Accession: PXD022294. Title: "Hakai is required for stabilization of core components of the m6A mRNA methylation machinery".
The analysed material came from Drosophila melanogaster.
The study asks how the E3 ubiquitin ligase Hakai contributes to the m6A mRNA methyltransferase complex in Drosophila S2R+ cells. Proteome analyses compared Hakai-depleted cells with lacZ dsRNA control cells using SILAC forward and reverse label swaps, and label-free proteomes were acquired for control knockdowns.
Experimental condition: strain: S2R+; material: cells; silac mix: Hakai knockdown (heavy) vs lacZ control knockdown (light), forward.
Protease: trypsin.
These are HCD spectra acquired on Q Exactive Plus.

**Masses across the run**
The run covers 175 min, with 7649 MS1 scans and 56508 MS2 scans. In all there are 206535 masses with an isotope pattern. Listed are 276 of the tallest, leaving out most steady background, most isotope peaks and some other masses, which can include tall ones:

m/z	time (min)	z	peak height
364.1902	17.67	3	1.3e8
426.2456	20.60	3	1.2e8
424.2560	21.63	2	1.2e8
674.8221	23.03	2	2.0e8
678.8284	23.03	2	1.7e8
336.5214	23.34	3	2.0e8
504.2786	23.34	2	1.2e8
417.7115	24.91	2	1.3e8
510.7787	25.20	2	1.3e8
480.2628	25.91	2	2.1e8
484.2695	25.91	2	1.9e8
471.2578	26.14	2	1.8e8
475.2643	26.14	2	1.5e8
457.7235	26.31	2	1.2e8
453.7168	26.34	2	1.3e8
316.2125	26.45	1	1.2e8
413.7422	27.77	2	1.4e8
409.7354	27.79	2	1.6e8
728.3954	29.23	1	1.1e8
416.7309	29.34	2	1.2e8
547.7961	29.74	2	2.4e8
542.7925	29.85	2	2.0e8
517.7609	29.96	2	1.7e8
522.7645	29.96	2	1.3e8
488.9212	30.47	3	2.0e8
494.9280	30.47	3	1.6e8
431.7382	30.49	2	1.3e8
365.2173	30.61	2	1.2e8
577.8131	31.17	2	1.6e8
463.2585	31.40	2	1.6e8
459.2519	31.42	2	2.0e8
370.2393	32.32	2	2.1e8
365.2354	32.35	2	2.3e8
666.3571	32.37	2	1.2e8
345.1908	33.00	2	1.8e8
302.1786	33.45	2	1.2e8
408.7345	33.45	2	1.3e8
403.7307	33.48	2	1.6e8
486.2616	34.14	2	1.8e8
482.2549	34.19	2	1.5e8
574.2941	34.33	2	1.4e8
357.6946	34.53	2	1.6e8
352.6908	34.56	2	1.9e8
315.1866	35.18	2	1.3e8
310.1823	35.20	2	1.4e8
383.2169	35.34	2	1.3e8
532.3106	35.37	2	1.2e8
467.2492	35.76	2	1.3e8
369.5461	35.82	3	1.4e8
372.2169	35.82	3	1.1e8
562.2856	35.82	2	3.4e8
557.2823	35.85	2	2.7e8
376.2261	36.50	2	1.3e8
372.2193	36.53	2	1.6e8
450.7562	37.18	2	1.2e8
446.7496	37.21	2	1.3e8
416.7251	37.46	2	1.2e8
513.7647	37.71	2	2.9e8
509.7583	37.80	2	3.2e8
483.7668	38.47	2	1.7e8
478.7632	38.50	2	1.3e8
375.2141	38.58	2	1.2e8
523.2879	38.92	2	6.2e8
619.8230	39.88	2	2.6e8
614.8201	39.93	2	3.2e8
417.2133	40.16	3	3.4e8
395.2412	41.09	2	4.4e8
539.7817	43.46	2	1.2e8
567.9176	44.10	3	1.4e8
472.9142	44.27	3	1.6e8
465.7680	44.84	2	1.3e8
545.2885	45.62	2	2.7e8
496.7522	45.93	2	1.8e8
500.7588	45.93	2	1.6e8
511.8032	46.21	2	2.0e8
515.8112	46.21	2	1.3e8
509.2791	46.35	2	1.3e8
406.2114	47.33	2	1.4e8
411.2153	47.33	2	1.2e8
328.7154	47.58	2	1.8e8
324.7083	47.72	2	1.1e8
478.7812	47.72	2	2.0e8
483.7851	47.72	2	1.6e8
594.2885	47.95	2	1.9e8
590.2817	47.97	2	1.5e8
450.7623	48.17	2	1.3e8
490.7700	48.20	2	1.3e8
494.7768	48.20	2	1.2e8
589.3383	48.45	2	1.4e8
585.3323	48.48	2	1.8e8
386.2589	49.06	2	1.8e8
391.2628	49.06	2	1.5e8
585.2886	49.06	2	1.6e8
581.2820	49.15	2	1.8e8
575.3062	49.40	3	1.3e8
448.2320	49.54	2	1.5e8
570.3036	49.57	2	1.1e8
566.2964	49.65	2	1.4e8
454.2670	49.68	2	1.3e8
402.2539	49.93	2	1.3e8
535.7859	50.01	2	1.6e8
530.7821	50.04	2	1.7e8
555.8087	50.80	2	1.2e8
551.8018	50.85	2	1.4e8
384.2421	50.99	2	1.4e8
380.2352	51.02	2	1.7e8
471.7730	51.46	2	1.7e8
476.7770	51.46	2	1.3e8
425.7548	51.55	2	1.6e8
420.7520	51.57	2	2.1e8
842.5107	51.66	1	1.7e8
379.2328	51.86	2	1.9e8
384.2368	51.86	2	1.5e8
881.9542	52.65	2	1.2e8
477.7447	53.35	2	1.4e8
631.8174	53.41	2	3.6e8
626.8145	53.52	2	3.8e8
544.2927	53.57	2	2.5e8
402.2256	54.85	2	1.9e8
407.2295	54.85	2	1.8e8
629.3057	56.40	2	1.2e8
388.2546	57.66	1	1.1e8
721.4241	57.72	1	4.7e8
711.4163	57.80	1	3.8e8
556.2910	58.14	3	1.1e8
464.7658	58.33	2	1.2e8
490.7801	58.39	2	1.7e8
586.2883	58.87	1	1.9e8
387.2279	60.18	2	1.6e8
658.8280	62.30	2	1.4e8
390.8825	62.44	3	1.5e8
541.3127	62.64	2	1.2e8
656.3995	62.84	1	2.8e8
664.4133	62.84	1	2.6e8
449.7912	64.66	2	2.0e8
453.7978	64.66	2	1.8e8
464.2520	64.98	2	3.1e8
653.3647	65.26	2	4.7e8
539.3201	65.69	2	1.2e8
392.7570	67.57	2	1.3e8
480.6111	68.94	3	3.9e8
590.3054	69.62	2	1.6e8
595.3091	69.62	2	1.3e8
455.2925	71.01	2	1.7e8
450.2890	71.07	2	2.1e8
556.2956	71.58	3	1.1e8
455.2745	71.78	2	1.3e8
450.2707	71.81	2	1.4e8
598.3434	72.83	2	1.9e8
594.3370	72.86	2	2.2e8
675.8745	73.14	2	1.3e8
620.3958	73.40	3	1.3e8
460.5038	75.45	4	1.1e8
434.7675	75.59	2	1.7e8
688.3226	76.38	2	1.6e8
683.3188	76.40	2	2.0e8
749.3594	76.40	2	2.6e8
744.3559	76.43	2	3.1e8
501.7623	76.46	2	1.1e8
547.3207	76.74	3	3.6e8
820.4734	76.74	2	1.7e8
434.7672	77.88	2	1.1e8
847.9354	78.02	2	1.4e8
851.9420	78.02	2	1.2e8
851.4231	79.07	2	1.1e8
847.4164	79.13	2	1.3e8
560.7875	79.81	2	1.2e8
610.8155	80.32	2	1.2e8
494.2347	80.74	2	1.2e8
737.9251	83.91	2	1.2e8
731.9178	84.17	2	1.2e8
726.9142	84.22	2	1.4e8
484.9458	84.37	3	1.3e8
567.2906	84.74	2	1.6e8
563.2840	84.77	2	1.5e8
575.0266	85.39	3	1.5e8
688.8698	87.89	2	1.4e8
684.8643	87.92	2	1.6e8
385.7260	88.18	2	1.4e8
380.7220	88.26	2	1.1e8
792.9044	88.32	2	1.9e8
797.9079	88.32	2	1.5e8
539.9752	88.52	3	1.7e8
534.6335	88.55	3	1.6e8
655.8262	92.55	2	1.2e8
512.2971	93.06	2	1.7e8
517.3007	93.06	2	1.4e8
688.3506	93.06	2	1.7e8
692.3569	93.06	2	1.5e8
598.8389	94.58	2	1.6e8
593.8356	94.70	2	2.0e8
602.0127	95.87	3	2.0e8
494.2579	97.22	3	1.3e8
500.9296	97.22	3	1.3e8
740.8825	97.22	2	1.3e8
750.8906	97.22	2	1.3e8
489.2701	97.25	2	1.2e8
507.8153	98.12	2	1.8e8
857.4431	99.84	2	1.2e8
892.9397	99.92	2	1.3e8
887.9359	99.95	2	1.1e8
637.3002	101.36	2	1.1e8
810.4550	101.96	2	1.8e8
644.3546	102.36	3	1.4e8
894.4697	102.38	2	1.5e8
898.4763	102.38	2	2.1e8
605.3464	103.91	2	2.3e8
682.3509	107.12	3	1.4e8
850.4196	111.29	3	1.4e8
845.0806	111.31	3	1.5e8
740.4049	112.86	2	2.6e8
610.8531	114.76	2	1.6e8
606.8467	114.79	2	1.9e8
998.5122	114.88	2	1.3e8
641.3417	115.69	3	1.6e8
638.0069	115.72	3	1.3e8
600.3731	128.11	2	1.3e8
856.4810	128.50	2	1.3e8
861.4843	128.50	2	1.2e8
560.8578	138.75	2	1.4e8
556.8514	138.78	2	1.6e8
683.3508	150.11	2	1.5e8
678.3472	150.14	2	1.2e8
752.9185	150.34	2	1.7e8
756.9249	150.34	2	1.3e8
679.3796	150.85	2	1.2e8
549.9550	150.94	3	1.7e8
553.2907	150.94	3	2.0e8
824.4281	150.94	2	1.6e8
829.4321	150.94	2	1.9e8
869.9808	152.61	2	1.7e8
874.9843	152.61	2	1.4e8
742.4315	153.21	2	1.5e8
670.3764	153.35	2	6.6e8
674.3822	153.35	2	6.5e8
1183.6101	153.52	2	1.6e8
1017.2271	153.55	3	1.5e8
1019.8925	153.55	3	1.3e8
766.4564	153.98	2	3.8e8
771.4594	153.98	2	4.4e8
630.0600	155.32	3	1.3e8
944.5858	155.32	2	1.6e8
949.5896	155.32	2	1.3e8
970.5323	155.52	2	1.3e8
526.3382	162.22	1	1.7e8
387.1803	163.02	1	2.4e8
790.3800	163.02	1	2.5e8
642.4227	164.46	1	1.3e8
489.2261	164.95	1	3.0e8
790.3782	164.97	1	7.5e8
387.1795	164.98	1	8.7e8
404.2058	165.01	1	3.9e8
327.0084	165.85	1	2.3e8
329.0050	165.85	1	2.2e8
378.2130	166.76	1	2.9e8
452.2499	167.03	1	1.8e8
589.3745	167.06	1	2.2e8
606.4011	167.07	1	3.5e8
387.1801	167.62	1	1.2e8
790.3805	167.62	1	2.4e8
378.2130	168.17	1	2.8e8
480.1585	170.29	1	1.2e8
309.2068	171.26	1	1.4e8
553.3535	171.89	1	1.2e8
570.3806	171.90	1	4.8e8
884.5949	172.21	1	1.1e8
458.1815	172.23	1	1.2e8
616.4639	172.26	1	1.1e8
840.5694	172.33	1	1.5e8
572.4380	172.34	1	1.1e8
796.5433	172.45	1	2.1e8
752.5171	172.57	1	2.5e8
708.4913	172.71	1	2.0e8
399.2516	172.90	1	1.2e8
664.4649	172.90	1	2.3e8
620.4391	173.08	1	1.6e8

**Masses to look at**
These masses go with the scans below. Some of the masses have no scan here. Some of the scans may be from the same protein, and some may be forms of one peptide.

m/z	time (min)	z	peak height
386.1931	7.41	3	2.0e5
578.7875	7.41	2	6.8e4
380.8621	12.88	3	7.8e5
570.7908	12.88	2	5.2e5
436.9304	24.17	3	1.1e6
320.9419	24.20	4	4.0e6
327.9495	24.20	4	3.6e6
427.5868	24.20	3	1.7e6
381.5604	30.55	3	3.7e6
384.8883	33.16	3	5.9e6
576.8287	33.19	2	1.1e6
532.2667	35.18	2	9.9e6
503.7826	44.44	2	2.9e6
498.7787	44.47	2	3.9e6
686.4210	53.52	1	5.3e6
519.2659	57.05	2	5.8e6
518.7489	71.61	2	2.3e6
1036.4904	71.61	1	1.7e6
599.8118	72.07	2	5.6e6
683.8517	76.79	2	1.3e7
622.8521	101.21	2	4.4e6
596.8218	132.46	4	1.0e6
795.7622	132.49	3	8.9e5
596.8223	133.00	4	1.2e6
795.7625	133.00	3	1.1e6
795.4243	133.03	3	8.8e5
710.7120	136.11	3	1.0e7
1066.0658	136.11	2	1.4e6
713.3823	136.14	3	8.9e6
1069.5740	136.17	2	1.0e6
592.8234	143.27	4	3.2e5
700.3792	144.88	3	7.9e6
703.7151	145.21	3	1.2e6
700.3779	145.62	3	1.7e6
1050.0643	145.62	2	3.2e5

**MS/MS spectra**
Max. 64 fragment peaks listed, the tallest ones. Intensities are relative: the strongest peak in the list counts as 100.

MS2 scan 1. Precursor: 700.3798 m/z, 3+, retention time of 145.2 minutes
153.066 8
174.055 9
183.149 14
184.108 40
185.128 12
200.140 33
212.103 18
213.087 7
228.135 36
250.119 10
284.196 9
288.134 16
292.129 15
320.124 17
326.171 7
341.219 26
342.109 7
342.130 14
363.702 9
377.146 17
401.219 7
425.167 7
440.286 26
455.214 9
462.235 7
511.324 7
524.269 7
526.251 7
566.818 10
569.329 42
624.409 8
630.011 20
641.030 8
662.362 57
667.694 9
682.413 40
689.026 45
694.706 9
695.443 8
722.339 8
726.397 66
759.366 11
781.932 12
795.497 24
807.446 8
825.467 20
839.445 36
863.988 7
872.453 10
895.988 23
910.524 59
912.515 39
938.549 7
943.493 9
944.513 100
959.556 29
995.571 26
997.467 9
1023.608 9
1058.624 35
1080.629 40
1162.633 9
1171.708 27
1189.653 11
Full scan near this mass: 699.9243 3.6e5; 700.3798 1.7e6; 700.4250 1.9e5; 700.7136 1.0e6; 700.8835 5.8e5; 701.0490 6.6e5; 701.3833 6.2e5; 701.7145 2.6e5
Top hit: NPPIDLM[Oxidation]IGHGIVPIC[Nethylmaleimide]IR
Confidence: 99%
Annotation: 726.397 = y5, 363.702 = y5^2, 825.467 = y6, 938.549 = y7, 995.571 = y8, 566.818 = y9^2, 1189.653 = y10, 781.932 = y13^2, 839.445 = y14^2, 895.988 = y15^2, 944.513 = y16^2, 630.011 = y16^3, 662.362 = y17^3, 212.103 = b2, 250.119 = y3-17^2, 807.446 = y14-64^2, 863.988 = y15-64^2, 912.515 = y16-64^2, 292.129 = b3-17, 184.108 = a2, 694.706 = prec-17^3, 326.171 = int. PID

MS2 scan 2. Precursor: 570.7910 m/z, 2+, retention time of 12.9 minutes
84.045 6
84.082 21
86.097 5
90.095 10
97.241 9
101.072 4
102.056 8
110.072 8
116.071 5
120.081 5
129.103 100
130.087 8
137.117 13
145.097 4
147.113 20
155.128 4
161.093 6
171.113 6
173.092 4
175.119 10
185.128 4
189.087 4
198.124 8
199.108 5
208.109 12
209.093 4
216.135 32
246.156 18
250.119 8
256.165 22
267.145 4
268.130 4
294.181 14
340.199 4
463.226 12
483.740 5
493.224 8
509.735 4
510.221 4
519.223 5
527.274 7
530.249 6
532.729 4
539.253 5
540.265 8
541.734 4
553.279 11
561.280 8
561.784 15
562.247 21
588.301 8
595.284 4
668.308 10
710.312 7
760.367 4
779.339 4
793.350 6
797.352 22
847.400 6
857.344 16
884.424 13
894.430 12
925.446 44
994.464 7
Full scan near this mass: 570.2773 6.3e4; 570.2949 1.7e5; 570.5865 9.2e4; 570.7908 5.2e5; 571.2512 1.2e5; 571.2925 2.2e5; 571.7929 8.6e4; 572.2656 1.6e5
Top hit: SKKEDQMFK
Confidence: 99%
Annotation: 147.113 = y1, 294.181 = y2, 553.279 = y4, 668.308 = y5, 797.352 = y6, 925.446 = y7, 463.226 = y7^2, 527.274 = y8^2, 216.135 = b2, 588.301 = b5, 847.400 = b7, 994.464 = b8, 129.103 = y1-18, 130.087 = y1-17, 779.339 = y6-18, 198.124 = b2-18, 199.108 = b2-17, 561.784 = prec-18^2, 84.045 = immonium E-18, 84.082 = immonium K-17, 101.072 = immonium Q, 102.056 = immonium E, 120.081 = immonium F

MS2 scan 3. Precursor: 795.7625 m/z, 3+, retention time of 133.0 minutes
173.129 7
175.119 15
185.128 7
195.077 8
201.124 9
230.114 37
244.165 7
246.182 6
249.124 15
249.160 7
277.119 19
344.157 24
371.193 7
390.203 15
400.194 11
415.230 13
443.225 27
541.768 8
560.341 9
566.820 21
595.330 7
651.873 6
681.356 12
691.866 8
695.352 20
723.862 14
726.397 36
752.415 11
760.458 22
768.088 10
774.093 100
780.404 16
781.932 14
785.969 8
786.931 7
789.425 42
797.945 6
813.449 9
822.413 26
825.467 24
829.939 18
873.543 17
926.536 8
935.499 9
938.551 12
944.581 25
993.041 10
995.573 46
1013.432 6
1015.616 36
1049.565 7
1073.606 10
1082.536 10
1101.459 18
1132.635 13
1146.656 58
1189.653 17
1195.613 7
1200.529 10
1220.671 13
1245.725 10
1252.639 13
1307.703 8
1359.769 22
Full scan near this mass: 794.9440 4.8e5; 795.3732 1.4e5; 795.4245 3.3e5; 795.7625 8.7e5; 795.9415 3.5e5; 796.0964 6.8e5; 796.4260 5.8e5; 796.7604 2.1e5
Top hit: ERNPPIDLM[Oxidation]IGHGIVPIC[Nethylmaleimide]IR with an M+1 precursor
Confidence: 99%
Annotation: 175.119 = y1, 726.397 = y5, 825.467 = y6, 938.551 = y7, 995.573 = y8, 1132.635 = y9, 566.820 = y9^2, 1189.653 = y10, 595.330 = y10^2, 651.873 = y11^2, 781.932 = y13^2, 993.041 = y17^2, 752.415 = y19^3, 400.194 = b3, 822.413 = b7, 935.499 = b8, 1082.536 = b9, 541.768 = b9^2, 1195.613 = b10, 1252.639 = b11, 695.352 = b12^2, 723.862 = b13^2, 780.404 = b14^2, 829.939 = b15^2, 774.093 = prec-64^3, 789.425 = prec-18^3

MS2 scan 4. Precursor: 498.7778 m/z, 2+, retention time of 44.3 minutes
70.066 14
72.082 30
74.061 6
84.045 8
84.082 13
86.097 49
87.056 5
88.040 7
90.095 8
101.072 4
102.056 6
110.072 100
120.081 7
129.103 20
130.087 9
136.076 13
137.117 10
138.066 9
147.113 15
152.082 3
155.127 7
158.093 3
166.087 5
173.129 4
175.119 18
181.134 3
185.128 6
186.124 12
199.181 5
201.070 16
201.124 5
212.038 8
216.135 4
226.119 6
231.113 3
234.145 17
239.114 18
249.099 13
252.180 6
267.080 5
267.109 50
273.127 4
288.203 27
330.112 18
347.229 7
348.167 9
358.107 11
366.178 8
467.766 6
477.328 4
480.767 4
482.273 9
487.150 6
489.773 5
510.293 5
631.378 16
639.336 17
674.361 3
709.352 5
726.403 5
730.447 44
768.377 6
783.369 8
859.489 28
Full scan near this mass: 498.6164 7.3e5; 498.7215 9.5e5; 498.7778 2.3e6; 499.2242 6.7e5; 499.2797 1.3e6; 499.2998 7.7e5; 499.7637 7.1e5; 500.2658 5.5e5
Top hit: HEVTIELR
Confidence: 99%
Annotation: 175.119 = y1, 288.203 = y2, 631.378 = y5, 730.447 = y6, 859.489 = y7, 267.109 = b2, 366.178 = b3, 709.352 = b6, 158.093 = y1-17, 249.099 = b2-18, 348.167 = b3-18, 239.114 = a2, 489.773 = prec-18^2, 173.129 = int. VT-28, 201.124 = int. VT, 72.082 = immonium V, 74.061 = immonium T, 84.045 = immonium E-18, 86.097 = immonium L/I, 102.056 = immonium E, 110.072 = immonium H

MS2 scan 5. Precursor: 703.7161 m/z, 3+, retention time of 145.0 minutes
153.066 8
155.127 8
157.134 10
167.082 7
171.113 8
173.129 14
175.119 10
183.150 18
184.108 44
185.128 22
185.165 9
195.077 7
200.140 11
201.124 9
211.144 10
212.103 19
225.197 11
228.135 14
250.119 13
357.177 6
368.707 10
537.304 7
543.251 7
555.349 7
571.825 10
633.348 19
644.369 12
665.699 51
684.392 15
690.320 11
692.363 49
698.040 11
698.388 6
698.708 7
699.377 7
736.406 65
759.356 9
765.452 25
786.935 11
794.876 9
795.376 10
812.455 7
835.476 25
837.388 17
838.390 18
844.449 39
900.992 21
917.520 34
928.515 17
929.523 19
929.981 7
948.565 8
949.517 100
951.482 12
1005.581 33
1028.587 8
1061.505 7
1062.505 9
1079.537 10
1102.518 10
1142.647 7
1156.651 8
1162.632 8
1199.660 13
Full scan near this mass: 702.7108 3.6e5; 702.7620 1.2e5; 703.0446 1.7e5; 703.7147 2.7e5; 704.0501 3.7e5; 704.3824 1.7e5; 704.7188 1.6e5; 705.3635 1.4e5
Compared with scan 1, the neutral mass is about 10.01 Da heavier. The peaks in common include scan 1's b2. Moved by the same mass, divided by the ion's charge: scan 1's y5 to 736.406, y5^2 to 368.707, y6 to 835.476, y7 to 948.565, y8 to 1005.581.
Top hit: NPPIDLM[Oxidation]IGHGIVPIC[Nethylmaleimide]IR[Label:13C(6)15N(4)]
Confidence: 99%
Annotation: 185.128 = y1, 736.406 = y5, 368.707 = y5^2, 835.476 = y6, 948.565 = y7, 1005.581 = y8, 1142.647 = y9, 571.825 = y9^2, 1199.660 = y10, 786.935 = y13^2, 844.449 = y14^2, 900.992 = y15^2, 949.517 = y16^2, 633.348 = y16^3, 665.699 = y17^3, 212.103 = b2, 812.455 = y14-64^2, 917.520 = y16-64^2, 195.077 = b2-17, 184.108 = a2, 698.040 = prec-17^3, 171.113 = int. IG, 183.150 = int. PI-28, 211.144 = int. PI, 699.377 = int. PIDLM[Oxidation]I

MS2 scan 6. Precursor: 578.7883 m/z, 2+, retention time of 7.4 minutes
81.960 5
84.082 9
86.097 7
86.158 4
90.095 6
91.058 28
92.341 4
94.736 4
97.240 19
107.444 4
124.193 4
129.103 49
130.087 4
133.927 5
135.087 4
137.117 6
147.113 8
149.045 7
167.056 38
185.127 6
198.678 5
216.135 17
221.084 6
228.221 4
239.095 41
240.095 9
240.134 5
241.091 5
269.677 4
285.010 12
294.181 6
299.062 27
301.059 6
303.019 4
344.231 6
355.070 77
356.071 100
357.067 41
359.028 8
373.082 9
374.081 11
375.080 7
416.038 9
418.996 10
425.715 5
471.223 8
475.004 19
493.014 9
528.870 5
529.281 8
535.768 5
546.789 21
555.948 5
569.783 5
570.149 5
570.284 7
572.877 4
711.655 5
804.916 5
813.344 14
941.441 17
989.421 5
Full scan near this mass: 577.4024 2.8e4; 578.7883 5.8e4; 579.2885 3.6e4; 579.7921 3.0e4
Compared with scan 2, this peptide measures about 15.99 Da heavier. Shared peaks include that scan's b2, y1 and y2. Shifted by that mass, divided by the ion's charge: scan 2's y6 to 813.344, y7 to 941.441, y7^2 to 471.223.
Top hit: SKKEDQM[Oxidation]FK
Confidence: 90%
Annotation: 147.113 = y1, 294.181 = y2, 813.344 = y6, 941.441 = y7, 471.223 = y7^2, 216.135 = b2, 344.231 = b3, 129.103 = y1-18, 130.087 = y1-17, 546.789 = prec-64^2, 569.783 = prec-18^2, 84.082 = immonium K-17, 570.284 = prec-18^2 isotope

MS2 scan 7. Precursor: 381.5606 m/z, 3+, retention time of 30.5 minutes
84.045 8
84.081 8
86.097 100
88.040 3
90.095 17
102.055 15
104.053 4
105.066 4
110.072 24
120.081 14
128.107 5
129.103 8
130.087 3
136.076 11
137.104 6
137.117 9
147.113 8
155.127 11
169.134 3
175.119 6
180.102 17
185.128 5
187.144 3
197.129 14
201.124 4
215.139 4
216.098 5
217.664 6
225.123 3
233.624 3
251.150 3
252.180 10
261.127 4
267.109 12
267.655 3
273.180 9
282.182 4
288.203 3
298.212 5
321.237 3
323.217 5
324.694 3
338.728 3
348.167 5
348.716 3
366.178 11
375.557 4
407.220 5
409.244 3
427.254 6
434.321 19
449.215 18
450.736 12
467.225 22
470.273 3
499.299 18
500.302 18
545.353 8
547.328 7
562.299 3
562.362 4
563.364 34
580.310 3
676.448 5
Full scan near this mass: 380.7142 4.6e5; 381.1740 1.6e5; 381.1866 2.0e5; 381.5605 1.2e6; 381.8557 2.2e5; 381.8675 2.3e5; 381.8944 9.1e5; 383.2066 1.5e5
Against scan 4, this peptide measures about 146.12 Da heavier. The peaks in common include scan 4's b2 and b3. Shifted by that mass: that scan's y1 to 321.237 (y2 here), y2 to 434.321 (y3 here).
Top hit: HEVTIELR[Label:13C(6)15N(4)]K[Label:13C(6)15N(2)]
Confidence: 99%
Annotation: 155.127 = y1, 321.237 = y2, 434.321 = y3, 217.664 = y3^2, 563.364 = y4, 676.448 = y5, 338.728 = y5^2, 267.109 = b2, 366.178 = b3, 467.225 = b4, 580.310 = b5, 137.117 = y1-18, 545.353 = y4-18, 273.180 = y4-18^2, 348.167 = b3-18, 449.215 = b4-18, 562.299 = b5-18, 375.557 = prec-18^3, 187.144 = int. TI-28, 197.129 = int. TI-18, 201.124 = int. VT, 215.139 = int. TI, 409.244 = int. ELR[Label:13C(6)15N(4)], 84.045 = immonium E-18, 86.097 = immonium L/I, 102.055 = immonium E, 110.072 = immonium H

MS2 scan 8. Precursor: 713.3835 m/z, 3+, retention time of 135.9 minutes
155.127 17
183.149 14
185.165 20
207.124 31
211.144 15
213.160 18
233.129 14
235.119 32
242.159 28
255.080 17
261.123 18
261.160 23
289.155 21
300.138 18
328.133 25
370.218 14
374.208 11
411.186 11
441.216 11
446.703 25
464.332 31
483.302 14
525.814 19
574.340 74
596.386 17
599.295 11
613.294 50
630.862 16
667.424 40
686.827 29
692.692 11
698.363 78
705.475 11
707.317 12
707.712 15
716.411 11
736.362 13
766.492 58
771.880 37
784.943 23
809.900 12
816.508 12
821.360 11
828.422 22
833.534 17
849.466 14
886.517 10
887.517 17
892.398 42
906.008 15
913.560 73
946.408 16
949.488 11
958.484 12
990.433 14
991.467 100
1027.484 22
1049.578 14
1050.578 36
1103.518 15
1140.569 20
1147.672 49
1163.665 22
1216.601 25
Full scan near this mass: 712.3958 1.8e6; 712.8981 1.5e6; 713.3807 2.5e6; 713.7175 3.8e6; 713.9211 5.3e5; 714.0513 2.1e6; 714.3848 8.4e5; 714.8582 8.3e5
Top hit: C[Nethylmaleimide]VIEHNAVPHFVALLQSK[Label:13C(6)15N(2)]
Confidence: 99%
Annotation: 155.127 = y1, 242.159 = y2, 370.218 = y3, 483.302 = y4, 596.386 = y5, 667.424 = y6, 766.492 = y7, 913.560 = y8, 525.814 = y9^2, 1147.672 = y10, 574.340 = y10^2, 716.411 = y13^2, 784.943 = y14^2, 849.466 = y15^2, 906.008 = y16^2, 328.133 = b2, 441.216 = b3, 707.317 = b5, 821.360 = b6, 411.186 = b6^2, 892.398 = b7, 446.703 = b7^2, 991.467 = b8, 613.294 = b10^2, 686.827 = b11^2, 736.362 = b12^2, 771.880 = b13^2, 828.422 = b14^2, 300.138 = a2, 707.712 = prec-17^3, 185.165 = int. VI-28, 207.124 = int. PH-28, 213.160 = int. VI, 235.119 = int. PH

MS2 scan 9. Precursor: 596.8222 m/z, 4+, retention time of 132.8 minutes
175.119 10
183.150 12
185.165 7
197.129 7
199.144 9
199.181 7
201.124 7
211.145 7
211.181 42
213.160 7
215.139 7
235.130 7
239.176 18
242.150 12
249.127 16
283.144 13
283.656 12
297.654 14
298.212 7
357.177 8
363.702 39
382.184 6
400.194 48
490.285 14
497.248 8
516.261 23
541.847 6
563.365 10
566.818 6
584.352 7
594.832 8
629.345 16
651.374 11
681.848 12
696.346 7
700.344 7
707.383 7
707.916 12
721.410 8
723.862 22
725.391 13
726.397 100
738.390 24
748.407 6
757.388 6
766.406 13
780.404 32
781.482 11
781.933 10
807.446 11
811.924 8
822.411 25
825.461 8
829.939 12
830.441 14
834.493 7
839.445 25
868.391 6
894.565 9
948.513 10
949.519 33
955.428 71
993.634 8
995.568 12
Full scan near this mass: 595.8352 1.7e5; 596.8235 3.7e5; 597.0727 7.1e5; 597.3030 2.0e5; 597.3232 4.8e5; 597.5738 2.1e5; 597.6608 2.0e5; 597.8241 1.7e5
Relative to scan 1, the neutral mass is about 285.14 Da heavier. Recurring here: that scan's y5, y5^2, y6, y8, y9^2, y13^2 and y14^2. Shifted by that mass: that scan's b2 to 497.248 (b4 here).
Top hit: ERNPPIDLM[Oxidation]IGHGIVPIC[Nethylmaleimide]IR
Confidence: 99%
Annotation: 175.119 = y1, 516.261 = y3, 629.345 = y4, 726.397 = y5, 363.702 = y5^2, 825.461 = y6, 995.568 = y8, 566.818 = y9^2, 725.391 = y12^2, 781.933 = y13^2, 839.445 = y14^2, 400.194 = b3, 497.248 = b4, 249.127 = b4^2, 297.654 = b5^2, 707.383 = b6, 822.411 = b7, 723.862 = b13^2, 780.404 = b14^2, 829.939 = b15^2, 807.446 = y14-64^2, 830.441 = y14-18^2, 382.184 = b3-18, 183.150 = int. PI-28, 185.165 = int. IV-28, 197.129 = int. VP, 211.145 = int. PI, 213.160 = int. IV

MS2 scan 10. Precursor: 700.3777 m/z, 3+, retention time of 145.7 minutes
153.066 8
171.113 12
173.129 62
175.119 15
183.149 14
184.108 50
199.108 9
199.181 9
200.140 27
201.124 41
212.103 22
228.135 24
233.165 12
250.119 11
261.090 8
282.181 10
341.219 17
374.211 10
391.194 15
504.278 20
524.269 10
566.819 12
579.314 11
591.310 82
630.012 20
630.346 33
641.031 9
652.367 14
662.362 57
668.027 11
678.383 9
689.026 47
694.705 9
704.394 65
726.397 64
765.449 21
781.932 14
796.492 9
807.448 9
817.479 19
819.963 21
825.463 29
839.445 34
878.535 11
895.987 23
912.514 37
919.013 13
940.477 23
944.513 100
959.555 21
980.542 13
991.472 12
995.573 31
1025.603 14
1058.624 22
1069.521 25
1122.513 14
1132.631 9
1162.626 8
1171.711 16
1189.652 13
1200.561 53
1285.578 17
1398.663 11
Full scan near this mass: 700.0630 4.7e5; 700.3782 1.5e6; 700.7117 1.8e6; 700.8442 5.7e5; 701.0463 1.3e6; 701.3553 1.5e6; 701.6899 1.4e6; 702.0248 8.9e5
The same precursor as scan 1. Recurring here: scan 1's y9^2, y10, y13^2, y14^2, y15^2, y16^2, y16^3 and y17^3.
Top hit: NPPIDLM[Oxidation]IGHGIVPIC[Nethylmaleimide]IR
Confidence: 99%
Annotation: 175.119 = y1, 726.397 = y5, 825.463 = y6, 995.573 = y8, 1132.631 = y9, 566.819 = y9^2, 1189.652 = y10, 781.932 = y13^2, 839.445 = y14^2, 895.987 = y15^2, 944.513 = y16^2, 630.012 = y16^3, 662.362 = y17^3, 212.103 = b2, 250.119 = y3-17^2, 807.448 = y14-64^2, 912.514 = y16-64^2, 184.108 = a2, 694.705 = prec-17^3, 374.211 = int. LM[Oxidation]I, 630.346 = y16^3 isotope
Probable second peptide in the scan: LDQDLDKYMYLISLSER (3+), giving 391.194 = y3, 504.278 = y4, 591.310 = y5, 704.394 = y6, 817.479 = y7, 980.542 = y8, 991.472 = b8, 1122.513 = b9, 1285.578 = b10, 1398.663 = b11

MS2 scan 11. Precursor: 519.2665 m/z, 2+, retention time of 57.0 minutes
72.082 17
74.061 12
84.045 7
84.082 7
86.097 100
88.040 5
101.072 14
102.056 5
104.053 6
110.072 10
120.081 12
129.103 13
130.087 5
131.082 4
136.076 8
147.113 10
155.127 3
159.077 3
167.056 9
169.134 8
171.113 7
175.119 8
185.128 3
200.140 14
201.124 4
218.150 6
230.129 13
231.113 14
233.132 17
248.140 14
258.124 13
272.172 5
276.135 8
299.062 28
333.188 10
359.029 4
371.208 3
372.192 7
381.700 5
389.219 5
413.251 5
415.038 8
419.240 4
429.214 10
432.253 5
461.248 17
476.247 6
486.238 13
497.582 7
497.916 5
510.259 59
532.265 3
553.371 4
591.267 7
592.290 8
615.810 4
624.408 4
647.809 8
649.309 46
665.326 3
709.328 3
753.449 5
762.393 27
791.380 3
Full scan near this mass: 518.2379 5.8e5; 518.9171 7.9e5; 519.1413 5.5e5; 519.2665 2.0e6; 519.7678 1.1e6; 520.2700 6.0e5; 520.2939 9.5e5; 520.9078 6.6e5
Top hit: QFLGMQSAR
Confidence: 99%
Annotation: 175.119 = y1, 333.188 = y3, 461.248 = y4, 592.290 = y5, 649.309 = y6, 762.393 = y7, 381.700 = y7^2, 276.135 = b2, 389.219 = b3, 258.124 = b2-18, 371.208 = b3-18, 372.192 = b3-17, 429.214 = b4-17, 101.072 = a1, 248.140 = a2, 510.259 = prec-18^2, 131.082 = int. SA-28, 159.077 = int. SA, 171.113 = int. LG, 84.045 = immonium Q-17, 86.097 = immonium L/I, 104.053 = immonium M, 120.081 = immonium F

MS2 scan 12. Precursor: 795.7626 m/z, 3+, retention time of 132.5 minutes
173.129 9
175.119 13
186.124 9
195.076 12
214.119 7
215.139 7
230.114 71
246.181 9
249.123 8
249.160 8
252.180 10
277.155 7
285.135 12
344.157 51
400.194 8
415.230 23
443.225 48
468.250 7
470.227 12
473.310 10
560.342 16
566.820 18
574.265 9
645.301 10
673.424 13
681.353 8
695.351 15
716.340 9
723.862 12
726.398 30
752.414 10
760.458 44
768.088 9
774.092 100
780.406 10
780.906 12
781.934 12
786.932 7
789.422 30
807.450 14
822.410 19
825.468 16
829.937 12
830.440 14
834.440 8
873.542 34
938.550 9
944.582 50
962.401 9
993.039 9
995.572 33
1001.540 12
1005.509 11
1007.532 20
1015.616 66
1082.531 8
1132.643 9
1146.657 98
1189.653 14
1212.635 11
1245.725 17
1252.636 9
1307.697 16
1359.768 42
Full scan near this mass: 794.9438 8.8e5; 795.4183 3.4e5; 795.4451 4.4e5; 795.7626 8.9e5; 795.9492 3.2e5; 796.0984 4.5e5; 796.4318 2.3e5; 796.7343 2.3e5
Top hit: ERNPPIDLM[Oxidation]IGHGIVPIC[Nethylmaleimide]IR with an M+1 precursor
Confidence: 99%
Annotation: 175.119 = y1, 726.398 = y5, 825.468 = y6, 938.550 = y7, 995.572 = y8, 566.820 = y9^2, 1189.653 = y10, 781.934 = y13^2, 993.039 = y17^2, 752.414 = y19^3, 400.194 = b3, 822.410 = b7, 468.250 = b8^2, 1082.531 = b9, 1252.636 = b11, 695.351 = b12^2, 723.862 = b13^2, 780.406 = b14^2, 829.937 = b15^2, 830.440 = y14-18^2, 774.092 = prec-64^3, 789.422 = prec-18^3, 780.906 = b14^2 isotope

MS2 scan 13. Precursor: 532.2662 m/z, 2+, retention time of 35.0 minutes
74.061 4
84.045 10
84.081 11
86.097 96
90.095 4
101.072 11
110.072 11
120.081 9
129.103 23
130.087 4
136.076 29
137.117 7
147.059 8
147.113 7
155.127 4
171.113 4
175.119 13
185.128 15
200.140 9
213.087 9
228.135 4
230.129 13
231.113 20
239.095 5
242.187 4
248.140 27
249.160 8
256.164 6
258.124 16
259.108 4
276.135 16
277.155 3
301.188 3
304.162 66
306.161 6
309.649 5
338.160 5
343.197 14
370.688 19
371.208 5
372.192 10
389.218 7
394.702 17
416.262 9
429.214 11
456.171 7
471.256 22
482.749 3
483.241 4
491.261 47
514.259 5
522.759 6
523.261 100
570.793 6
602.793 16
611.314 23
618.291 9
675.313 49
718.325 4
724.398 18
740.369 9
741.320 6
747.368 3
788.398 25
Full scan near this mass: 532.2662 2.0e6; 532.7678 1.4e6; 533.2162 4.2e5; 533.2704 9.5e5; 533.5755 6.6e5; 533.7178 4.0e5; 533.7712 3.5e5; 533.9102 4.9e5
Against scan 11, this peptide measures about 26.00 Da heavier. The peaks in common include that scan's b2 and b3. Moved by the same mass, divided by the ion's charge: scan 11's y5 to 618.291, y6 to 675.313, y7 to 788.398, y7^2 to 394.702.
Top hit: QFLGM[Oxidation]QSAR[Label:13C(6)15N(4)]
Confidence: 99%
Annotation: 185.128 = y1, 256.164 = y2, 343.197 = y3, 471.256 = y4, 618.291 = y5, 309.649 = y5^2, 675.313 = y6, 338.160 = y6^2, 788.398 = y7, 394.702 = y7^2, 276.135 = b2, 389.218 = b3, 611.314 = y6-64, 306.161 = y6-64^2, 724.398 = y7-64, 258.124 = b2-18, 259.108 = b2-17, 371.208 = b3-18, 372.192 = b3-17, 429.214 = b4-17, 101.072 = a1, 248.140 = a2, 523.261 = prec-18^2, 171.113 = int. LG, 84.045 = immonium Q-17, 86.097 = immonium L/I, 120.081 = immonium F

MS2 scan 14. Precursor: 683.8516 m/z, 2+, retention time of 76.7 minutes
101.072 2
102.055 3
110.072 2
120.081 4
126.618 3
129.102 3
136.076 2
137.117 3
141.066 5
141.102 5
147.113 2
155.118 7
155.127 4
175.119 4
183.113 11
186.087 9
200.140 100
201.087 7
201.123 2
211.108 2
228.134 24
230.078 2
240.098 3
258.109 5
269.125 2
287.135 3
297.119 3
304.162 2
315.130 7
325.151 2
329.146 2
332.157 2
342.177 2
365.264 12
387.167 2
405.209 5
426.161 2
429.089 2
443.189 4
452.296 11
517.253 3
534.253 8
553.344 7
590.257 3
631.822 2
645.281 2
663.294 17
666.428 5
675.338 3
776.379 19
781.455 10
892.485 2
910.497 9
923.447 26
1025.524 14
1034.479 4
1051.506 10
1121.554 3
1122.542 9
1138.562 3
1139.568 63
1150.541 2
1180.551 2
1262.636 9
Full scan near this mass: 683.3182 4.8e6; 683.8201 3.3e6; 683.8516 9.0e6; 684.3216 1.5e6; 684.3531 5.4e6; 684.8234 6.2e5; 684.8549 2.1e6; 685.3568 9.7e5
Top hit: NINDEDLTSPLK[Label:13C(6)15N(2)]
Confidence: 99%
Annotation: 155.127 = y1, 365.264 = y3, 452.296 = y4, 553.344 = y5, 666.428 = y6, 781.455 = y7, 910.497 = y8, 1025.524 = y9, 1139.568 = y10, 228.134 = b2, 342.177 = b3, 137.117 = y1-18, 892.485 = y8-18, 1121.554 = y10-18, 1122.542 = y10-17, 211.108 = b2-17, 325.151 = b3-17, 200.140 = a2, 675.338 = prec-17^2, 230.078 = int. ND, 102.055 = immonium E

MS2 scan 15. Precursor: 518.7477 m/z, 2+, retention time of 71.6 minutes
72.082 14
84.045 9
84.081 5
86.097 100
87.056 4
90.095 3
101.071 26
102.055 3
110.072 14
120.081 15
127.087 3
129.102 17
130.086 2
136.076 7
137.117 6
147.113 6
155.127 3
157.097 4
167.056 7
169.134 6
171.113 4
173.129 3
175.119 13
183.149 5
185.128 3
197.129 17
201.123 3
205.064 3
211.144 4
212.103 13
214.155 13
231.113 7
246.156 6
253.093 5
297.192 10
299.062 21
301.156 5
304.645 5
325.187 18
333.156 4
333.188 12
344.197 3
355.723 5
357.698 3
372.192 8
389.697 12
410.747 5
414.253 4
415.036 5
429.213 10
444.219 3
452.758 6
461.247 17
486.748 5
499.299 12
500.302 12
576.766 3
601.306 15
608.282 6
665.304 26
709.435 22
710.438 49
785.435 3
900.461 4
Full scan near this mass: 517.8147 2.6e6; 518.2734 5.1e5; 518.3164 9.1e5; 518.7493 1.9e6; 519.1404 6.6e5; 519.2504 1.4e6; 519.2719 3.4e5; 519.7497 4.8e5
Relative to scan 11, the neutral mass is about 1.04 Da lighter. Shared peaks include scan 11's y1, y3 and y4.
Top hit: [Gln->pyro-Glu]-QFLGM[Oxidation]QSAR
Confidence: 99%
Annotation: 175.119 = y1, 246.156 = y2, 333.188 = y3, 461.247 = y4, 608.282 = y5, 304.645 = y5^2, 665.304 = y6, 333.156 = y6^2, 389.697 = y7^2, 372.192 = b3, 429.213 = b4, 444.219 = y4-17, 601.306 = y6-64, 301.156 = y6-64^2, 357.698 = y7-64^2, 84.045 = a1, 231.113 = a2, 344.197 = a3, 486.748 = prec-64^2, 86.097 = immonium L/I, 101.071 = immonium Q, 120.081 = immonium F

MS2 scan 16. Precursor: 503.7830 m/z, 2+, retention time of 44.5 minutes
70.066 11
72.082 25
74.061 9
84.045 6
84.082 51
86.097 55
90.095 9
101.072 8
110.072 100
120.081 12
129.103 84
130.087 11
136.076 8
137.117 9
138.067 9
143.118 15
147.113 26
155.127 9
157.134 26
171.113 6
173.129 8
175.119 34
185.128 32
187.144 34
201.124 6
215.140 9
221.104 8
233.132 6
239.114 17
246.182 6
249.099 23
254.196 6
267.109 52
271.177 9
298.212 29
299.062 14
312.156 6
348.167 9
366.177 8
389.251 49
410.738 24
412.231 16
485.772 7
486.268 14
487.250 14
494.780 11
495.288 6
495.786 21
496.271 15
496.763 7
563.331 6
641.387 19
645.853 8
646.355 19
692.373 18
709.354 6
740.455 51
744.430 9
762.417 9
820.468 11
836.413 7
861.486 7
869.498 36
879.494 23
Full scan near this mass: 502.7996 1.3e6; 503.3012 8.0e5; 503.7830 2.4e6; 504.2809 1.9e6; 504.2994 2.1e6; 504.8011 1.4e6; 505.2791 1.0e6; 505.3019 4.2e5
Against scan 4, this peptide measures about 10.01 Da heavier. Recurring here: that scan's b2, b3 and b6. Moved by the same mass: scan 4's y1 to 185.128, y2 to 298.212, y5 to 641.387, y6 to 740.455, y7 to 869.498.
Top hit: HEVTIELR[Label:13C(6)15N(4)]
Confidence: 99%
Annotation: 185.128 = y1, 298.212 = y2, 641.387 = y5, 740.455 = y6, 869.498 = y7, 267.109 = b2, 366.177 = b3, 709.354 = b6, 249.099 = b2-18, 348.167 = b3-18, 239.114 = a2, 494.780 = prec-18^2, 72.082 = immonium V, 74.061 = immonium T, 84.045 = immonium E-18, 86.097 = immonium L/I, 110.072 = immonium H

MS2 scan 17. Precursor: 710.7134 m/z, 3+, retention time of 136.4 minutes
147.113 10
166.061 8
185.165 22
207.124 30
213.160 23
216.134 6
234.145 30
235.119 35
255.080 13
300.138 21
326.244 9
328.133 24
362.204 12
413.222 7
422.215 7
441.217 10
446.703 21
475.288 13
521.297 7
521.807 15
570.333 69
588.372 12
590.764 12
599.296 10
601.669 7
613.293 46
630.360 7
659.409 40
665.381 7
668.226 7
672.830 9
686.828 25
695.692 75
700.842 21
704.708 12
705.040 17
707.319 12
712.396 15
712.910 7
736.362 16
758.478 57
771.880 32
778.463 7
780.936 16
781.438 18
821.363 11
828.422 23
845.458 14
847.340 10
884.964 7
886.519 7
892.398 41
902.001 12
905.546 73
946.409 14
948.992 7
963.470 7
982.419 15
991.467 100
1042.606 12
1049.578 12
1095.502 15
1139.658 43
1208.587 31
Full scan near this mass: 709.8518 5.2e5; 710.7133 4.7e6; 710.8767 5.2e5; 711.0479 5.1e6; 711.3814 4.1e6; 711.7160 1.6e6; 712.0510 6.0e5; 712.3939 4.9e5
Against scan 8, the neutral mass is about 8.01 Da lighter. The peaks in common include that scan's b7, b7^2, b8, b10^2, b11^2, b12^2, b13^2 and b14^2. Shifted by that mass: that scan's y1 to 147.113, y2 to 234.145, y3 to 362.204, y4 to 475.288, y5 to 588.372.
Top hit: C[Nethylmaleimide]VIEHNAVPHFVALLQSK
Confidence: 99%
Annotation: 147.113 = y1, 234.145 = y2, 362.204 = y3, 475.288 = y4, 588.372 = y5, 659.409 = y6, 758.478 = y7, 905.546 = y8, 1042.606 = y9, 521.807 = y9^2, 1139.658 = y10, 570.333 = y10^2, 780.936 = y14^2, 845.458 = y15^2, 902.001 = y16^2, 601.669 = y16^3, 328.133 = b2, 441.217 = b3, 707.319 = b5, 821.363 = b6, 892.398 = b7, 446.703 = b7^2, 991.467 = b8, 613.293 = b10^2, 686.828 = b11^2, 736.362 = b12^2, 771.880 = b13^2, 828.422 = b14^2, 884.964 = b15^2, 948.992 = b16^2, 216.134 = y2-18, 300.138 = a2, 413.222 = a3, 963.470 = a8, 704.708 = prec-18^3, 705.040 = prec-17^3, 207.124 = int. PH-28, 235.119 = int. PH, 422.215 = int. HNAV, 665.381 = int. PHFVAL, 781.438 = y14^2 isotope
Probable second peptide in the scan: IVLLDC[Nethylmaleimide]SLEYK (2+), giving 213.160 = b2, 326.244 = b3, 982.419 = y7, 1095.502 = y8, 1208.587 = y9

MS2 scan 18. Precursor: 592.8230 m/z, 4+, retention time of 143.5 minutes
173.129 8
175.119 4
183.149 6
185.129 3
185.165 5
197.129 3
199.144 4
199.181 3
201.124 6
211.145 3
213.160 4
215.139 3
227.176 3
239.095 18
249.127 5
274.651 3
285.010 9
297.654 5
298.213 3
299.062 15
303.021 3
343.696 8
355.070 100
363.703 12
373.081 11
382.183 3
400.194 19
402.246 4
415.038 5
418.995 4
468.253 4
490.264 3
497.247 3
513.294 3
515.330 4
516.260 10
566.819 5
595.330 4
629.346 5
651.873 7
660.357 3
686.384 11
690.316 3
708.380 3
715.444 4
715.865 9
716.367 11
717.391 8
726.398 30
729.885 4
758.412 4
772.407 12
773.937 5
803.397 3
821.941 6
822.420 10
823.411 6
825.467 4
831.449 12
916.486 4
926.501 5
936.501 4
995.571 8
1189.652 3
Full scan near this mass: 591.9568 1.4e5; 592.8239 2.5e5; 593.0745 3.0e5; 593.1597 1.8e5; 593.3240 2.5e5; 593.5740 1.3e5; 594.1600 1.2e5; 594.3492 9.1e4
Relative to scan 9, the neutral mass is about 16.00 Da lighter. Recurring here: that scan's y1, y3, y4, y5, y5^2, y6, y8 and y9^2. Shifted by that mass, divided by the ion's charge: scan 9's b13^2 to 715.865, b14^2 to 772.407, b15^2 to 821.941, y12^2 to 717.391, y13^2 to 773.937.
Top hit: ERNPPIDLMIGHGIVPIC[Nethylmaleimide]IR
Confidence: 99%
Annotation: 175.119 = y1, 516.260 = y3, 629.346 = y4, 726.398 = y5, 363.703 = y5^2, 825.467 = y6, 995.571 = y8, 566.819 = y9^2, 1189.652 = y10, 595.330 = y10^2, 651.873 = y11^2, 717.391 = y12^2, 773.937 = y13^2, 831.449 = y14^2, 400.194 = b3, 497.247 = b4, 249.127 = b4^2, 297.654 = b5^2, 822.420 = b7, 468.253 = b8^2, 715.865 = b13^2, 772.407 = b14^2, 821.941 = b15^2, 382.183 = b3-18, 716.367 = b13^2 isotope

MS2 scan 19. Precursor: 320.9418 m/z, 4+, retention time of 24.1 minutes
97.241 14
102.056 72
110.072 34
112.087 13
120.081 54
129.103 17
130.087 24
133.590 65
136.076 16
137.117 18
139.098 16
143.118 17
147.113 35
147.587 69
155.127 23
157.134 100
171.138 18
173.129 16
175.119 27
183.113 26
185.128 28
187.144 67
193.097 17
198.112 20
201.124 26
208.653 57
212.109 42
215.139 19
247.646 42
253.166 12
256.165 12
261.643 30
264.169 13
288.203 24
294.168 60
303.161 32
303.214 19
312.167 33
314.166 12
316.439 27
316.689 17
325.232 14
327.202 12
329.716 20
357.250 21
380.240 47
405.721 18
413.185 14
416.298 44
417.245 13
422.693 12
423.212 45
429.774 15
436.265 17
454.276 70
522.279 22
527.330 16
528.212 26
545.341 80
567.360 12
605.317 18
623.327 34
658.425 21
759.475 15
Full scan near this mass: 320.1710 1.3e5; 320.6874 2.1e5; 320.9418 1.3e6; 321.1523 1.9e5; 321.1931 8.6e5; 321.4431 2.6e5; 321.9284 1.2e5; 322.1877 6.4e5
Top hit: RHEVTIELRK
Confidence: 99%
Annotation: 147.113 = y1, 303.214 = y2, 416.298 = y3, 208.653 = y3^2, 545.341 = y4, 658.425 = y5, 329.716 = y5^2, 759.475 = y6, 380.240 = y6^2, 429.774 = y7^2, 294.168 = b2, 147.587 = b2^2, 423.212 = b3, 212.109 = b3^2, 522.279 = b4, 261.643 = b4^2, 623.327 = b5, 312.167 = b5^2, 129.103 = y1-18, 130.087 = y1-17, 527.330 = y4-18, 264.169 = y4-18^2, 605.317 = b5-18, 303.161 = b5-18^2, 316.439 = prec-18^4, 173.129 = int. VT-28, 183.113 = int. VT-18, 187.144 = int. TI-28, 201.124 = int. VT, 215.139 = int. TI, 102.056 = immonium E, 110.072 = immonium H, 112.087 = immonium R-17, 316.689 = prec-18^4 isotope

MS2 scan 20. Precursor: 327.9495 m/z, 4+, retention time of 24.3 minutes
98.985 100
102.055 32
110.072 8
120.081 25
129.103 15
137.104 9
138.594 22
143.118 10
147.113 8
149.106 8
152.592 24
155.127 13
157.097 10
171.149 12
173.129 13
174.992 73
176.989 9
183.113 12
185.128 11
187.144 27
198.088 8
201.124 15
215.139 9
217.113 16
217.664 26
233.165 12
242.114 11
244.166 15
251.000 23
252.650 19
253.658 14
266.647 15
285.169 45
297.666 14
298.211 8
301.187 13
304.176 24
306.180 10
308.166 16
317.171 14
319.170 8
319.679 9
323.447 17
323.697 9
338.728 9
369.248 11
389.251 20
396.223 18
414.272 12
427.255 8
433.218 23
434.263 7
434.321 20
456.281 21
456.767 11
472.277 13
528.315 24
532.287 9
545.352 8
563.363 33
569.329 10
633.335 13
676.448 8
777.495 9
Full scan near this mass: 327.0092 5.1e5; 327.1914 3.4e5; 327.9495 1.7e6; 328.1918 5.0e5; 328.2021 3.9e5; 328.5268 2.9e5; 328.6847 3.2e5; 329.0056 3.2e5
Compared with scan 7, the neutral mass is about 166.11 Da heavier. Shared peaks include that scan's y1, y3, y3^2, y4, y5 and y5^2. Shifted by that mass: scan 7's b2 to 433.218 (b3 here), b3 to 532.287 (b4 here), b4 to 633.335 (b5 here).
Top hit: R[Label:13C(6)15N(4)]HEVTIELR[Label:13C(6)15N(4)]K[Label:13C(6)15N(2)]
Confidence: 99%
Annotation: 155.127 = y1, 434.321 = y3, 217.664 = y3^2, 563.363 = y4, 676.448 = y5, 338.728 = y5^2, 777.495 = y6, 389.251 = y6^2, 304.176 = b2, 152.592 = b2^2, 433.218 = b3, 217.113 = b3^2, 532.287 = b4, 266.647 = b4^2, 633.335 = b5, 317.171 = b5^2, 545.352 = y4-18, 308.166 = b5-18^2, 323.447 = prec-18^4, 102.055 = immonium E, 110.072 = immonium H, 323.697 = prec-18^4 isotope

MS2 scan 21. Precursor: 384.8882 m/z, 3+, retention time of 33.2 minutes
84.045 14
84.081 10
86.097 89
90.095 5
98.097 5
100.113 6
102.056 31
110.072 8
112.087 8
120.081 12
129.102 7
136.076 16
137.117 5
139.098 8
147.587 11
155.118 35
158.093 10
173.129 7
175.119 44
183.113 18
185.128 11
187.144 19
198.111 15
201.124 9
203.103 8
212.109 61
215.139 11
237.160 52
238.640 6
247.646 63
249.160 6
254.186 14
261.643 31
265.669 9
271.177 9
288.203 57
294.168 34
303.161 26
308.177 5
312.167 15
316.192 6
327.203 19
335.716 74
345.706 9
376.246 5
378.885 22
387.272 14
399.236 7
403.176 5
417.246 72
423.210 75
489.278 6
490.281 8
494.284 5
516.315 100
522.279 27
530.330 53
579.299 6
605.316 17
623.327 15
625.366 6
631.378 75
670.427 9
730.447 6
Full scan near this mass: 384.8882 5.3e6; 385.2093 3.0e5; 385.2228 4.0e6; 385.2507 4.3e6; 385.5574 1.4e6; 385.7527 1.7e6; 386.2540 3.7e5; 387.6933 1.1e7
Relative to scan 19, this peptide measures about 128.10 Da lighter. Shared peaks include scan 19's b2, b2^2, b3, b3^2, b4, b4^2, b5 and b5^2. Shifted by that mass, divided by the ion's charge: scan 19's y2 to 175.119 (y1 here), y3 to 288.203 (y2 here), y4 to 417.246 (y3 here), y5 to 530.330 (y4 here), y5^2 to 265.669 (y4^2 here).
Top hit: RHEVTIELR
Confidence: 99%
Annotation: 175.119 = y1, 288.203 = y2, 417.246 = y3, 530.330 = y4, 265.669 = y4^2, 631.378 = y5, 316.192 = y5^2, 730.447 = y6, 294.168 = b2, 147.587 = b2^2, 423.210 = b3, 212.109 = b3^2, 522.279 = b4, 261.643 = b4^2, 623.327 = b5, 312.167 = b5^2, 158.093 = y1-17, 271.177 = y2-17, 399.236 = y3-18, 203.103 = b3-18^2, 605.316 = b5-18, 303.161 = b5-18^2, 494.284 = a4, 378.885 = prec-18^3, 173.129 = int. VT-28, 183.113 = int. VT-18, 187.144 = int. TI-28, 201.124 = int. VT, 215.139 = int. TI, 84.045 = immonium E-18, 86.097 = immonium L/I, 102.056 = immonium E, 110.072 = immonium H, 112.087 = immonium R-17

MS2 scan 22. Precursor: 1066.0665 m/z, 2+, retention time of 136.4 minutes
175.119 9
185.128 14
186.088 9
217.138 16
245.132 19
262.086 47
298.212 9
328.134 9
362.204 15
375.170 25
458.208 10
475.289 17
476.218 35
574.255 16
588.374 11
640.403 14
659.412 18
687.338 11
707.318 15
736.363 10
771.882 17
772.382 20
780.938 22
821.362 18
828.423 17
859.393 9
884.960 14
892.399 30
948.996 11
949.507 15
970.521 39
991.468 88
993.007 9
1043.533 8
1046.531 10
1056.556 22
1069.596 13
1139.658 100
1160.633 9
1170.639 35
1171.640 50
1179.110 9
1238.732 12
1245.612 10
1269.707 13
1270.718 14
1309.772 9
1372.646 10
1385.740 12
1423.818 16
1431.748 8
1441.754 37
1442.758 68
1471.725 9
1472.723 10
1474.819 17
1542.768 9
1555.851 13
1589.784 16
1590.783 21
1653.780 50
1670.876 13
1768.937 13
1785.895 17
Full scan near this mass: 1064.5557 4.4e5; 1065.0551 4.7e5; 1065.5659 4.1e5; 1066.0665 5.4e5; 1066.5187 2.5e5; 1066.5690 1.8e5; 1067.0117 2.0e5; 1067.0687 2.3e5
Top hit: C[Nethylmaleimide]VIEHNAVPHFVALLQSK with an M+1 precursor
Confidence: 99%
Annotation: 362.204 = y3, 475.289 = y4, 588.374 = y5, 659.412 = y6, 1139.658 = y10, 1238.732 = y11, 1309.772 = y12, 1423.818 = y13, 780.938 = y14^2, 328.134 = b2, 707.318 = b5, 821.362 = b6, 892.399 = b7, 991.468 = b8, 1372.646 = b11, 1471.725 = b12, 736.363 = b12^2, 1542.768 = b13, 771.882 = b13^2, 828.423 = b14^2, 1768.937 = b15, 884.960 = b15^2, 948.996 = b16^2, 1056.556 = prec-18^2, 298.212 = int. ALL, 772.382 = b13^2 isotope, 1472.723 = b12 isotope

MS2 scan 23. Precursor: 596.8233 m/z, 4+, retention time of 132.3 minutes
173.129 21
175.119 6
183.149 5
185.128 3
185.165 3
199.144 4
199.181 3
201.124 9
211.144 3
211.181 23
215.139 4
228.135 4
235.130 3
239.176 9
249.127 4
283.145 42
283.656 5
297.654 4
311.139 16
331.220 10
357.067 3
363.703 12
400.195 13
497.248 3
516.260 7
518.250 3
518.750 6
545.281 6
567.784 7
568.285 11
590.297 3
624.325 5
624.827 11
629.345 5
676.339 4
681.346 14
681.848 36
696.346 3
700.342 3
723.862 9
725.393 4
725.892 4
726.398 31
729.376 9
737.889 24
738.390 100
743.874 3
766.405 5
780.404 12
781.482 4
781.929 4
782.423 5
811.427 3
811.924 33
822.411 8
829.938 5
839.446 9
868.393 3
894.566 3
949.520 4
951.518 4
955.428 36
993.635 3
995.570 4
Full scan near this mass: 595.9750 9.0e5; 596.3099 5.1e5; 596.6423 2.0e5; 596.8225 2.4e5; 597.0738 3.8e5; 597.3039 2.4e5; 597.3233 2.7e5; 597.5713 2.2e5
Same precursor as scan 9. The peaks in common include scan 9's y3, y4, y5, y5^2, y8, y12^2, y13^2 and y14^2.
Top hit: ERNPPIDLM[Oxidation]IGHGIVPIC[Nethylmaleimide]IR
Confidence: 99%
Annotation: 175.119 = y1, 516.260 = y3, 629.345 = y4, 726.398 = y5, 363.703 = y5^2, 995.570 = y8, 725.393 = y12^2, 781.929 = y13^2, 839.446 = y14^2, 400.195 = b3, 497.248 = b4, 249.127 = b4^2, 297.654 = b5^2, 822.411 = b7, 723.862 = b13^2, 780.404 = b14^2, 829.938 = b15^2, 725.892 = y12^2 isotope, 782.423 = y13^2 isotope

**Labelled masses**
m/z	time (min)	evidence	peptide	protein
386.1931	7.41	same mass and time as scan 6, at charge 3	SKKEDQM[Oxidation]FK	Pen
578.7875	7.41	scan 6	SKKEDQM[Oxidation]FK	Pen
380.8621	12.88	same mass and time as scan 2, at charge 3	SKKEDQMFK	Pen
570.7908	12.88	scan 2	SKKEDQMFK	Pen
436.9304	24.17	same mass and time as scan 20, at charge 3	R[Label:13C(6)15N(4)]HEVTIELR[Label:13C(6)15N(4)]K[Label:13C(6)15N(2)]	Pen
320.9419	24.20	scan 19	RHEVTIELRK	Pen
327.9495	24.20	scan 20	R[Label:13C(6)15N(4)]HEVTIELR[Label:13C(6)15N(4)]K[Label:13C(6)15N(2)]	Pen
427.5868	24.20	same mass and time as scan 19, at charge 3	RHEVTIELRK	Pen
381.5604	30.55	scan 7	HEVTIELR[Label:13C(6)15N(4)]K[Label:13C(6)15N(2)]	Pen
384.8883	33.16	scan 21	RHEVTIELR	Pen
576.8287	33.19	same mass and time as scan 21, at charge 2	RHEVTIELR	Pen
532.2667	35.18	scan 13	QFLGM[Oxidation]QSAR[Label:13C(6)15N(4)]	Pen
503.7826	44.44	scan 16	HEVTIELR[Label:13C(6)15N(4)]	Pen
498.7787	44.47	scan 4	HEVTIELR	Pen
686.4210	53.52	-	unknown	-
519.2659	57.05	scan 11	QFLGMQSAR	Pen
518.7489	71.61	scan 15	[Gln->pyro-Glu]-QFLGM[Oxidation]QSAR	Pen
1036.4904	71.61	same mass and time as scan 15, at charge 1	[Gln->pyro-Glu]-QFLGM[Oxidation]QSAR	Pen
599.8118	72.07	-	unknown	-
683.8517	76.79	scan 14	NINDEDLTSPLK[Label:13C(6)15N(2)]	Pen
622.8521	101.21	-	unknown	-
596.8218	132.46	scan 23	ERNPPIDLM[Oxidation]IGHGIVPIC[Nethylmaleimide]IR	Pen
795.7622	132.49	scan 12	ERNPPIDLM[Oxidation]IGHGIVPIC[Nethylmaleimide]IR with an M+1 precursor	Pen
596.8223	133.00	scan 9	ERNPPIDLM[Oxidation]IGHGIVPIC[Nethylmaleimide]IR	Pen
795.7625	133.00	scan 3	ERNPPIDLM[Oxidation]IGHGIVPIC[Nethylmaleimide]IR with an M+1 precursor	Pen
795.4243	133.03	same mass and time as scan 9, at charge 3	ERNPPIDLM[Oxidation]IGHGIVPIC[Nethylmaleimide]IR	Pen
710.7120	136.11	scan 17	C[Nethylmaleimide]VIEHNAVPHFVALLQSK	Pen
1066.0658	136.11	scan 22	C[Nethylmaleimide]VIEHNAVPHFVALLQSK with an M+1 precursor	Pen
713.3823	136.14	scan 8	C[Nethylmaleimide]VIEHNAVPHFVALLQSK[Label:13C(6)15N(2)]	Pen
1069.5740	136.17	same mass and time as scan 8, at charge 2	C[Nethylmaleimide]VIEHNAVPHFVALLQSK[Label:13C(6)15N(2)]	Pen
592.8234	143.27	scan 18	ERNPPIDLMIGHGIVPIC[Nethylmaleimide]IR	Pen
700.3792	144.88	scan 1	NPPIDLM[Oxidation]IGHGIVPIC[Nethylmaleimide]IR	Pen
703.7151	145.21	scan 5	NPPIDLM[Oxidation]IGHGIVPIC[Nethylmaleimide]IR[Label:13C(6)15N(4)]	Pen
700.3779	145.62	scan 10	NPPIDLM[Oxidation]IGHGIVPIC[Nethylmaleimide]IR	Pen
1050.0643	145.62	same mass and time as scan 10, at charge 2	NPPIDLM[Oxidation]IGHGIVPIC[Nethylmaleimide]IR	Pen

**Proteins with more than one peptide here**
- Scans 1, 2, 3, 4, 5, 6, 7, 8, 9, 10, 11, 12, 13, 14, 15, 16, 17, 18, 19, 20, 21, 22 and 23: 10 peptides of Importin subunit alpha (Pen, P52295). These scans cover residues 27-45, 48-59, 86-94, 100-119 and 150-167 of its 522 residues.